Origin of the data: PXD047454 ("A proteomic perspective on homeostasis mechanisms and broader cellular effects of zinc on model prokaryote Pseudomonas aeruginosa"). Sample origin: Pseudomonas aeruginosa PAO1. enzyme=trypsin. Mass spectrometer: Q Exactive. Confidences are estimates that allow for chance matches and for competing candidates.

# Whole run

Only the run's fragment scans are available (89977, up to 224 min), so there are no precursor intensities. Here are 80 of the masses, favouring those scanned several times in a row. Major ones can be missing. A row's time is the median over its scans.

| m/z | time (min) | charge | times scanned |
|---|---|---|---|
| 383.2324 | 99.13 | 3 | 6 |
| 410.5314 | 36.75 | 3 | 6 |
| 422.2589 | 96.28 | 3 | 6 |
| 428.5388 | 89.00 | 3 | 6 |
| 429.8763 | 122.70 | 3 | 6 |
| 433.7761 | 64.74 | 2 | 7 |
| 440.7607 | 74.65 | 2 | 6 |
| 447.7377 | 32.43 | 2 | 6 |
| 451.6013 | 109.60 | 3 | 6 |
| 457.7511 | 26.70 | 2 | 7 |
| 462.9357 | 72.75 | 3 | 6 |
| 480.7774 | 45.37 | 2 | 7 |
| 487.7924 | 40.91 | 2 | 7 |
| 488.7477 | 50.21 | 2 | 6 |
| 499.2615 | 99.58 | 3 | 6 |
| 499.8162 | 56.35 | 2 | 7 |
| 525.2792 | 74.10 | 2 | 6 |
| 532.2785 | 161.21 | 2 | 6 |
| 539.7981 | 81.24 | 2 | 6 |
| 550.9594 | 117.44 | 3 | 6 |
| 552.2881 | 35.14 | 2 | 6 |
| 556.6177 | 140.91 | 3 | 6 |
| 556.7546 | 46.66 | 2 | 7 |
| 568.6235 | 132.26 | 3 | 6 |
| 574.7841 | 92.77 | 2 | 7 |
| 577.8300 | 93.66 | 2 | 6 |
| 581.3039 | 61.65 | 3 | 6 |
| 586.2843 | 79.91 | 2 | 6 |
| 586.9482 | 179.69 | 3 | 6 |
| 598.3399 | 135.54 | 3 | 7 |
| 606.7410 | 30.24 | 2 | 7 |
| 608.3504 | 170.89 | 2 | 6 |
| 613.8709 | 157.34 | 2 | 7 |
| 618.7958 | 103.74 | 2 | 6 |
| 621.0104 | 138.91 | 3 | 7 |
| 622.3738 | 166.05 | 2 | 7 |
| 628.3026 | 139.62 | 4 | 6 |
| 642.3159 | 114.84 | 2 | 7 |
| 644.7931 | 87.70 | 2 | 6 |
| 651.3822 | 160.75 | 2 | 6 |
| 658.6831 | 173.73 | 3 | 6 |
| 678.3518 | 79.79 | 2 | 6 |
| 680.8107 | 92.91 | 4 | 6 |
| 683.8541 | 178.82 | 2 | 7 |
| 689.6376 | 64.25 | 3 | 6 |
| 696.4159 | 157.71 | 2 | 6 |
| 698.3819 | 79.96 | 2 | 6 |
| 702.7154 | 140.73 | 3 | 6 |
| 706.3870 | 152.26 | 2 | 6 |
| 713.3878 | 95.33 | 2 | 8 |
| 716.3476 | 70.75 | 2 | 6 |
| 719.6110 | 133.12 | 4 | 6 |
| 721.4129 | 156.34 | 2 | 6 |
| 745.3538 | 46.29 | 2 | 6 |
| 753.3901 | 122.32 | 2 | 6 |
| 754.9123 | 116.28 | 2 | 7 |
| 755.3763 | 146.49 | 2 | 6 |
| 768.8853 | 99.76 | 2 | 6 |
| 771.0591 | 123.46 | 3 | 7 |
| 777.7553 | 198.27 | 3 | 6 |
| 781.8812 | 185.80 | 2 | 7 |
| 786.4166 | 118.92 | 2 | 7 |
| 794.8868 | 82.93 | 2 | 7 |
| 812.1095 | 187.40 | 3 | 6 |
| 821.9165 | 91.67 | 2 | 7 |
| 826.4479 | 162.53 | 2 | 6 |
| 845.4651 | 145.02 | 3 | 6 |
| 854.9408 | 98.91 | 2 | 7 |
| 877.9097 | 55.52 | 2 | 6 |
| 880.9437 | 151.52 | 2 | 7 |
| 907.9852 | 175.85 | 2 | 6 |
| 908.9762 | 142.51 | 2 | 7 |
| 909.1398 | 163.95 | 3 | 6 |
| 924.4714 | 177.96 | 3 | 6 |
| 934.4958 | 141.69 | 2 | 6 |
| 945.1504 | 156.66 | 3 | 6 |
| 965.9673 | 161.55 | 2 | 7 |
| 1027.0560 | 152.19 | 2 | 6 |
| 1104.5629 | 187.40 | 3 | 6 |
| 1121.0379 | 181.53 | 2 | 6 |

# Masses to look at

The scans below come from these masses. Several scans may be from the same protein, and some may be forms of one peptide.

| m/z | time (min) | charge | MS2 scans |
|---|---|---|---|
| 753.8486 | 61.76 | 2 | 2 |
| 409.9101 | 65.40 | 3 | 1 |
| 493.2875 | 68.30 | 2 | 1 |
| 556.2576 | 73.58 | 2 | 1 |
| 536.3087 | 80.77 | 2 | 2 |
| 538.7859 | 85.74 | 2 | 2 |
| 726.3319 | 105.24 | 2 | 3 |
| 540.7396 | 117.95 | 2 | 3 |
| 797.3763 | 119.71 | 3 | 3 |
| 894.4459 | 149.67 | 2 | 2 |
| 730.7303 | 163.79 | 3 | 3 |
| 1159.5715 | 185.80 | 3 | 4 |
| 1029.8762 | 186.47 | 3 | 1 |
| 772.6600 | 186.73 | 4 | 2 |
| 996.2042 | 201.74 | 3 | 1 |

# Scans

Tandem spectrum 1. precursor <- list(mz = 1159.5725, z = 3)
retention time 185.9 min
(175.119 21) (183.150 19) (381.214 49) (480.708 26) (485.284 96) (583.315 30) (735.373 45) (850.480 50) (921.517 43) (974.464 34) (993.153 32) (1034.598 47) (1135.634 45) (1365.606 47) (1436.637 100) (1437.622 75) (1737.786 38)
Assigned peaks: 381.214 y3+, 583.315 b5+, 850.480 b8+, 921.517 b9+, 1034.598 b10+, 1135.634 b11+, 1365.606 y11+, 1436.637 y12+, 1737.786 y15+
Best hit: ERPSLPAVALTTDSSTITSIANDYSYNEVFSK, probable, 90%
From: Phosphoheptose isomerase (gmhA, Q9HVZ0)

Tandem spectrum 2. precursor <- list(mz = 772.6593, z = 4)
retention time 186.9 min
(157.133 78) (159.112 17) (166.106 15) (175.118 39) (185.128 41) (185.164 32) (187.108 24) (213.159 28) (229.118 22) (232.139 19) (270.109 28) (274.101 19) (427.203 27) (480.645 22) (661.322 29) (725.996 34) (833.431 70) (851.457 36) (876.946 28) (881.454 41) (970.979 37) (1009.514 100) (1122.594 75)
Assigned peaks: 157.133 a2+, 175.118 y1+, 185.128 b2+, 185.164 internal VL-CO, 213.159 internal VL, 270.109 internal PGD, 427.203 y3+, 851.457 b9+, 881.454 y8+, 1009.514 y9+, 1122.594 y10+
Best hit: ALGQPGDVLLAISTSGNSANVIQAIQAAHDR, possible, 60%
From: Phosphoheptose isomerase (gmhA, Q9HVZ0), if the peptide is right

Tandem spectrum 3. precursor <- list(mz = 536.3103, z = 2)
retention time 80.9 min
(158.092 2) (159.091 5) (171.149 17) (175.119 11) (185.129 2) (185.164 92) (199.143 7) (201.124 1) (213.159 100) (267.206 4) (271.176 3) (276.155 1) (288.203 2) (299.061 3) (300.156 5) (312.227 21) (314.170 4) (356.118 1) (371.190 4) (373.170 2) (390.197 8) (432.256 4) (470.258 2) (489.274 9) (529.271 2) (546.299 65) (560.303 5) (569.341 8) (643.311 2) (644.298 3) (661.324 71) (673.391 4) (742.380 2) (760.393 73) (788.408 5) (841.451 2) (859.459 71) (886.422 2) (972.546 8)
Assigned peaks: 158.092 y1-NH3+, 171.149 internal VV-CO, 175.119 y1+, 185.164 a2+, 199.143 internal VV, 201.124 internal SL, 213.159 b2+, 271.176 y2-NH3+, 288.203 y2+, 312.227 b3+, 314.170 internal VVD, 371.190 internal VVDG, 432.256 y4+, 489.274 y5+, 529.271 y6-NH3+, 546.299 y6+, 643.311 y7-H2O+, 644.298 y7-NH3+, 661.324 y7+, 742.380 y8-H2O+, 760.393 y8+, 841.451 y9-H2O+, 859.459 y9+, 972.546 y10+
Best hit: VLVVDGGGSLR, confident, 99%
From: Putative 4-hydroxy-4-methyl-2-oxoglutarate aldolase (PA1772, Q9I2W7)
Probable second peptide in the scan: VLADLAVNEK, charge 2, m/z 536.31; its peaks: 276.155 y2+, 390.197 y3+, 560.303 y5+, 673.391 y6+, 788.408 y7+

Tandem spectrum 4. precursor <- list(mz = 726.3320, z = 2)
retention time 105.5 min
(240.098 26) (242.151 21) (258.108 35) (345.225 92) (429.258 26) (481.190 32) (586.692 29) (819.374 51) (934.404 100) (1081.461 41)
Assigned peaks: 240.098 b2-H2O+, 242.151 internal QL, 258.108 b2+, 345.225 y3+, 819.374 y7+, 934.404 y8+
Best hit: EQLFDQC[Carbamidomethyl]ADGLR, probable, 90%
From: DUF2797 domain-containing protein (PA3084, Q9HZC4)

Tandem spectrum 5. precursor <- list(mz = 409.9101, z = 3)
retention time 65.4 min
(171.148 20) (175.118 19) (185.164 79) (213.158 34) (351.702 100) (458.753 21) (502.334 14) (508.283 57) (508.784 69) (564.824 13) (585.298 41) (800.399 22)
Assigned peaks: 175.118 y1+, 185.164 a2+, 213.158 b2+, 351.702 y7++, 458.753 y9++, 508.283 y10++, 508.784 y10++ isotope, 564.824 y11++, 800.399 y8-NH3+
Best hit: VLVVDGGGSLRR, probable, 90%
From: Putative 4-hydroxy-4-methyl-2-oxoglutarate aldolase (PA1772, Q9I2W7)

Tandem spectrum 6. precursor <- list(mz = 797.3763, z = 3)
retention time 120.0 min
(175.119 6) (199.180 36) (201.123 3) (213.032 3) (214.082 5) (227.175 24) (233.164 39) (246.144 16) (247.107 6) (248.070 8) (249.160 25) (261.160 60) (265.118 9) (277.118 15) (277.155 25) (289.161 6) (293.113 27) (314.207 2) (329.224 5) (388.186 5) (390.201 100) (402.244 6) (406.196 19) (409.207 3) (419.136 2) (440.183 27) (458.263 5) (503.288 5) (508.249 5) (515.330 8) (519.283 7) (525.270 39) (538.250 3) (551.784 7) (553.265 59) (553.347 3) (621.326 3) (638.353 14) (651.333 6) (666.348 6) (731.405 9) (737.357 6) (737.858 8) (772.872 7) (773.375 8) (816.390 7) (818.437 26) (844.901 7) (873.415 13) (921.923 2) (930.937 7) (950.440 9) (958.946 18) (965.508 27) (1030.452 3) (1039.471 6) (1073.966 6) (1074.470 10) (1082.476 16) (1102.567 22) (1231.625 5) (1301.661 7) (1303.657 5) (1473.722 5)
Assigned peaks: 175.119 y1+, 199.180 a2+, 227.175 b2+, 289.161 y2+, 314.207 b3+, 402.244 y3+, 419.136 internal SC[Carbamidomethyl]GN, 515.330 y4+, 551.784 y9++, 651.333 y11++, 731.405 y6+, 737.357 y13++, 737.858 y13++ isotope, 772.872 y14++, 773.375 y14++ isotope, 816.390 y15++, 818.437 y7+, 844.901 y16++, 873.415 y17++, 921.923 y18-NH3++, 950.440 y19-NH3++, 958.946 y19++, 965.508 y8+, 1030.452 y20-NH3++, 1073.966 y21-NH3++, 1074.470 y21-NH3++ isotope, 1082.476 y21++, 1102.567 y9+, 1301.661 y11+
Best hit: ILSC[Carbamidomethyl]GNGGSAGDAQHFSSELLNR, confident, 99%
From: Phosphoheptose isomerase (gmhA, Q9HVZ0)

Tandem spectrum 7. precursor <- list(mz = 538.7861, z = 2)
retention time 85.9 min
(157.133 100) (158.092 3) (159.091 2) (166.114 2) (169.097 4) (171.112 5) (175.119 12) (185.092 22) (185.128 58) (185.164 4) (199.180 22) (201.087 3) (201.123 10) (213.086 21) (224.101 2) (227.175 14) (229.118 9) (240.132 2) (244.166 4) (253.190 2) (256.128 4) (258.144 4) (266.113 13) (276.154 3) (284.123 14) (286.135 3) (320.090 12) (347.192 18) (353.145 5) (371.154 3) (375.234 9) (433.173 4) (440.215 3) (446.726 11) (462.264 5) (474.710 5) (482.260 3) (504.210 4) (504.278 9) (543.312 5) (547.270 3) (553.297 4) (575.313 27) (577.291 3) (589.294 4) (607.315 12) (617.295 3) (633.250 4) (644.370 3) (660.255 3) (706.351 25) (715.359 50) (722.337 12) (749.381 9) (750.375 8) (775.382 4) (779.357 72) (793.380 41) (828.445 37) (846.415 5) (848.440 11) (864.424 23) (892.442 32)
Assigned peaks: 157.133 a2+, 185.128 b2+, 258.144 y2-H2O+, 276.154 y2+, 320.090 internal GDM[Oxidation], 347.192 y3+, 433.173 internal LGDM[Oxidation], 446.726 y8++, 543.312 y5-CH4SO+, 553.297 b6-CH4SO+, 589.294 y5-H2O+, 607.315 y5+, 617.295 b6+, 715.359 y7-CH4SO+, 722.337 y6+, 779.357 y7+, 828.445 y8-CH4SO+, 892.442 y8+
Best hit: ALLGDM[Oxidation]LAEK, confident, 99%
From: Putative 4-hydroxy-4-methyl-2-oxoglutarate aldolase (PA1772, Q9I2W7)
Probable second peptide in the scan: DPASMAESIR, charge 2, m/z 538.76; its peaks: 175.119 y1+, 213.086 b2+, 284.123 b3+, 371.154 b4+, 375.234 y3+, 504.278 y4+, 575.313 y5+, 706.351 y6+, 793.380 y7+, 864.424 y8+

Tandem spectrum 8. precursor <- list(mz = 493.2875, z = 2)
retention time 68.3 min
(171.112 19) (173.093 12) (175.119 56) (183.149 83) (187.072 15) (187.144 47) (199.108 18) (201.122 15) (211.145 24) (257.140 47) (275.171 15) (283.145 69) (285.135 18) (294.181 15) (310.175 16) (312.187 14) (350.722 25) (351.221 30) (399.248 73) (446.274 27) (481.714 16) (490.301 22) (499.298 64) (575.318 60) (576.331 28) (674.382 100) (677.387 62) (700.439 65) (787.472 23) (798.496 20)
Assigned peaks: 171.112 a2+, 175.119 y1+, 199.108 b2+, 294.181 b3-H2O+, 312.187 b3+, 446.274 y4+, 575.318 y5+, 674.382 y6+, 787.472 y7+
Best hit: TPIVEGTLR, confident, 99%
From: DUF2797 domain-containing protein (PA3084, Q9HZC4)

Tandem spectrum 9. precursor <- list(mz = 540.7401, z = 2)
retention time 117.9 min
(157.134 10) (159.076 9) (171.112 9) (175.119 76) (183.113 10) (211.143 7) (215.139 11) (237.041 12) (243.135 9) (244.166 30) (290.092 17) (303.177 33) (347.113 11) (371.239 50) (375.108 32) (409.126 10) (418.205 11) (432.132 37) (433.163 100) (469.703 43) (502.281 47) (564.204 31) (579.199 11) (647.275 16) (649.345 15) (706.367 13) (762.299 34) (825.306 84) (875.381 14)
Assigned peaks: none
Best hit: no reliable match

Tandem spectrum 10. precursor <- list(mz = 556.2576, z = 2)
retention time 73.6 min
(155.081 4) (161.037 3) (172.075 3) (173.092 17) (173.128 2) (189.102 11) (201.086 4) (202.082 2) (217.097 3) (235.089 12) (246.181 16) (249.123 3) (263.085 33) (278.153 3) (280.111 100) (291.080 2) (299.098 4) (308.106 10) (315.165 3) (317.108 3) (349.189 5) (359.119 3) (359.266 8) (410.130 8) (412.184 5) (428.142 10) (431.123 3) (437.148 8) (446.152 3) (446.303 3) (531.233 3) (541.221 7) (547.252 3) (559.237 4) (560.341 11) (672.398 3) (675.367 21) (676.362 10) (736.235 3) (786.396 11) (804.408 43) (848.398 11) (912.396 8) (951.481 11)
Assigned peaks: 202.082 internal NS, 246.181 y2+, 280.111 a2+, 299.098 internal DNS-H2O, 308.106 b2+, 315.165 internal NSL, 317.108 internal DNS, 359.119 internal EDN, 359.266 y3+, 437.148 b3+, 446.152 internal EDNS, 446.303 y4+, 547.252 p-H2O++, 560.341 y5+, 675.367 y6+, 736.235 b6-NH3+, 786.396 y7-H2O+, 804.408 y7+, 951.481 y8+
Best hit: C[Carbamidomethyl]FEDNSLVK, confident, 99%
From: Putative 4-hydroxy-4-methyl-2-oxoglutarate aldolase (PA1772, Q9I2W7)

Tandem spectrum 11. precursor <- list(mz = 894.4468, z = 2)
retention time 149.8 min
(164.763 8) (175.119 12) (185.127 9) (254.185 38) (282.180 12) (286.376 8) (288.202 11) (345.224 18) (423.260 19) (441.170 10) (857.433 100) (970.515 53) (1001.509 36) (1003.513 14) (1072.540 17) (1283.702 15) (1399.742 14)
Assigned peaks: 175.119 y1+, 288.202 y2+, 441.170 b6-CH4SO+, 857.433 y7+, 970.515 y8+, 1283.702 y11+
Best hit: DGGGM[Oxidation]ASLLLPEDVEIR, probable, 90%
From: Phosphoheptose isomerase (gmhA, Q9HVZ0)

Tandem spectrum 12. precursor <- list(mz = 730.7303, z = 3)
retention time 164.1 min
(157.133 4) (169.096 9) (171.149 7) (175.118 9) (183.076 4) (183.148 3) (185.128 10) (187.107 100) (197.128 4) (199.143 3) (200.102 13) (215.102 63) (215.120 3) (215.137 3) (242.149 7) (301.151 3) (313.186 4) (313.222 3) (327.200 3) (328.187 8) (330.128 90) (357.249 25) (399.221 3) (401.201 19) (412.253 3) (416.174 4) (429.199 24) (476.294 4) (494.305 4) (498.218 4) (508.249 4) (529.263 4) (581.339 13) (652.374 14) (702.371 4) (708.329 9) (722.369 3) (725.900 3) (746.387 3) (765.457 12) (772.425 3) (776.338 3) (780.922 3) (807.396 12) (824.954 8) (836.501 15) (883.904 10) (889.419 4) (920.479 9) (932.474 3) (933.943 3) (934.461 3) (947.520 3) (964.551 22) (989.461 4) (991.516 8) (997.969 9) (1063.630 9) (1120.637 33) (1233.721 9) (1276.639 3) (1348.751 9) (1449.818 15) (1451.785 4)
Assigned peaks: 157.133 internal IA-CO, 185.128 internal IA, 187.107 a2+, 200.102 internal AQ, 215.102 b2+, 301.151 internal AQT, 313.186 internal IAQ, 328.187 internal DVI, 330.128 b3+, 357.249 y3+, 399.221 internal DVIA, 401.201 a4+, 412.253 internal VIAQ, 416.174 internal AQTD, 429.199 b4+, 476.294 y4-H2O+, 494.305 y4+, 581.339 y5+, 652.374 y6+, 765.457 y7+, 780.922 y15-NH3++, 824.954 y16++, 836.501 y8+, 947.520 y9-NH3+, 964.551 y9+, 1063.630 y10+, 1120.637 y11+, 1233.721 y12+, 1348.751 y13+, 1449.818 y14+
Best hit: DVDVIAQTDLGVQALASHPLK, confident, 99%
From: Putative 4-hydroxy-4-methyl-2-oxoglutarate aldolase (PA1772, Q9I2W7)

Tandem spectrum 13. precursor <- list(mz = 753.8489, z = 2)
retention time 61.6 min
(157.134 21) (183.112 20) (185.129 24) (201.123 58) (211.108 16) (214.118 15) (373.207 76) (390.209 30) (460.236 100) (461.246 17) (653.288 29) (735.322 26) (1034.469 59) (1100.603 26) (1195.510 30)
Assigned peaks: 157.134 a2+, 185.129 b2+, 373.207 y3+, 460.236 y4+, 653.288 y11-NH3++, 1034.469 y9+
Best hit: LAQC[Carbamidomethyl]DSC[Carbamidomethyl]IVSPEK, probable, 90%
From: DUF2797 domain-containing protein (PA3084, Q9HZC4)

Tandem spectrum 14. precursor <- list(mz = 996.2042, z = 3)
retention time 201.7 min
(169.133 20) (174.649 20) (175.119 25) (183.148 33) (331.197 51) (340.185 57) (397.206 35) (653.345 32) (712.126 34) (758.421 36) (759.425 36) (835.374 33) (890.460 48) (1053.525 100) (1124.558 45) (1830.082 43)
Assigned peaks: 331.197 y3+, 340.185 internal PLE, 397.206 y7++, 653.345 internal PVIDLD, 758.421 b7+, 890.460 y8+, 1053.525 y9+, 1124.558 y10+
Best hit: FGLQAIQPVIDLDPLEIAYPVEAYPSK, possible, 60%
From: DUF2797 domain-containing protein (PA3084, Q9HZC4), if the peptide is right

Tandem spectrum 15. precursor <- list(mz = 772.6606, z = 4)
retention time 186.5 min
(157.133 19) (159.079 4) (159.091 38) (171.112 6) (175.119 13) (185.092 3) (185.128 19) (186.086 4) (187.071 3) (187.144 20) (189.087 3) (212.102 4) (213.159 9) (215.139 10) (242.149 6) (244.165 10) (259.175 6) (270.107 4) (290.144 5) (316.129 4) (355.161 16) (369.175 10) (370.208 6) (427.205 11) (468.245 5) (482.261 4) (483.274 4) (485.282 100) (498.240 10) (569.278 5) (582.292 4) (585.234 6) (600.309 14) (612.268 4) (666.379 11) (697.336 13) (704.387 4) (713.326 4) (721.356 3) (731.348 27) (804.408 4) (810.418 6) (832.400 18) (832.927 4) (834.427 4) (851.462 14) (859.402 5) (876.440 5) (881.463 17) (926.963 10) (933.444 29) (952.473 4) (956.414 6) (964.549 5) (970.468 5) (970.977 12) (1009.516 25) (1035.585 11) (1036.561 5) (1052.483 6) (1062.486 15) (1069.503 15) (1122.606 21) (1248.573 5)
Assigned peaks: 157.133 a2+, 175.119 y1+, 185.128 b2+, 242.149 b3+, 270.107 internal PGD, 290.144 y2+, 369.175 internal PGDV, 370.208 b4+, 427.205 y3+, 482.261 internal PGDVL, 498.240 y4+, 569.278 y5+, 697.336 y6+, 721.356 b8-NH3+, 804.408 y15++, 810.418 y7+, 832.927 y16++, 834.427 b9-NH3+, 851.462 b9+, 876.440 y17++, 881.463 y8+, 926.963 y18++, 964.549 b10+, 970.468 y19++, 1009.516 y9+, 1035.585 b11+, 1122.606 y10+
Best hit: ALGQPGDVLLAISTSGNSANVIQAIQAAHDR, confident, 99%
From: Phosphoheptose isomerase (gmhA, Q9HVZ0)
Probable second peptide in the scan: GLGEMNPEQLWETTMDPNVR, charge 3, m/z 773.02; its peaks: 171.112 b2+, 485.282 y4+, 600.309 y5+, 731.348 y6+, 832.400 y7+, 933.444 y8+, 956.414 b9+, 1062.486 y9+, 1069.503 b10+, 1248.573 y10+

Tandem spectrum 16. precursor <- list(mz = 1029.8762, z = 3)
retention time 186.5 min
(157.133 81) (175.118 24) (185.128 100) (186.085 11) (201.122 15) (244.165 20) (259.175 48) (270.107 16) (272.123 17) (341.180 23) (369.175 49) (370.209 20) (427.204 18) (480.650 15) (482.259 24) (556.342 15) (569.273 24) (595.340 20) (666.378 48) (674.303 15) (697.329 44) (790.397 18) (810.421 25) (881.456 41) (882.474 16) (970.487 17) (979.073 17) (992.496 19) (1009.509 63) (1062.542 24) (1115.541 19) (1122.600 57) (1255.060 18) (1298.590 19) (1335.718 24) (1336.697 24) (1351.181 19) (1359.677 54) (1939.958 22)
Same neutral mass as scan 15, in a different charge state and at about the same time. The peaks in common include scan 15's y3+, y5+, y6+, y7+, y8+, y9+, y10+ and y19++.
Assigned peaks: 157.133 a2+, 175.118 y1+, 185.128 b2+, 201.122 internal IS, 270.107 internal PGD, 272.123 internal GDV, 369.175 internal PGDV, 370.209 b4+, 427.204 y3+, 482.259 internal PGDVL, 569.273 y5+, 595.340 internal PGDVLL, 697.329 y6+, 810.421 y7+, 881.456 y8+, 970.487 y19++, 992.496 y9-NH3+, 1009.509 y9+, 1062.542 y21++, 1122.600 y10+, 1335.718 y12+, 1351.181 y27-NH3++, 1939.958 y19+
Best hit: ALGQPGDVLLAISTSGNSANVIQAIQAAHDR, probable, 90%
From: Phosphoheptose isomerase (gmhA, Q9HVZ0)

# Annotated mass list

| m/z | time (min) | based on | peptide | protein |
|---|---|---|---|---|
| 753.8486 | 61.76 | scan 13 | LAQC[Carbamidomethyl]DSC[Carbamidomethyl]IVSPEK | DUF2797 domain-containing protein (Q9HZC4) |
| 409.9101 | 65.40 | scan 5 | VLVVDGGGSLRR | PA1772 |
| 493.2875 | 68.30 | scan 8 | TPIVEGTLR | DUF2797 domain-containing protein (Q9HZC4) |
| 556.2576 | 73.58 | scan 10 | C[Carbamidomethyl]FEDNSLVK | PA1772 |
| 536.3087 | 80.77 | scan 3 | VLVVDGGGSLR | PA1772 |
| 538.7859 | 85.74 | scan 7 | ALLGDM[Oxidation]LAEK | PA1772 |
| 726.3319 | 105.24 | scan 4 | EQLFDQC[Carbamidomethyl]ADGLR | DUF2797 domain-containing protein (Q9HZC4) |
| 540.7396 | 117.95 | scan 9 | no label | - |
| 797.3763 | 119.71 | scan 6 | ILSC[Carbamidomethyl]GNGGSAGDAQHFSSELLNR | gmhA |
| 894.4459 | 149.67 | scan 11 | DGGGM[Oxidation]ASLLLPEDVEIR | gmhA |
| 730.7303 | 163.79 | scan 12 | DVDVIAQTDLGVQALASHPLK | PA1772 |
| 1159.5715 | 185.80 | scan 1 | ERPSLPAVALTTDSSTITSIANDYSYNEVFSK | gmhA |
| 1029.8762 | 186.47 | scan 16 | ALGQPGDVLLAISTSGNSANVIQAIQAAHDR | gmhA |
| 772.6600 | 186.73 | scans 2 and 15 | ALGQPGDVLLAISTSGNSANVIQAIQAAHDR | gmhA |
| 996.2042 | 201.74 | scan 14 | FGLQAIQPVIDLDPLEIAYPVEAYPSK (uncertain) | DUF2797 domain-containing protein (Q9HZC4), if the peptide is right |

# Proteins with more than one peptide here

- Scans 1, 6, 11, 15 and 16: 4 peptides of Phosphoheptose isomerase (gmhA, Q9HVZ0). These scans cover residues 46-68, 72-103, 107-137 and 148-164 of its 197 residues. Scan 2 may belong here too.
- Scans 3, 5, 7, 10 and 12: 5 peptides of Putative 4-hydroxy-4-methyl-2-oxoglutarate aldolase (PA1772, Q9I2W7). These scans cover residues 41-49, 60-81 and 98-118 of its 162 residues.
- Scans 4, 8 and 13: 3 peptides of DUF2797 domain-containing protein (PA3084, Q9HZC4). These scans cover residues 65-77, 178-189 and 230-238 of its 266 residues. Scan 14 may belong here too.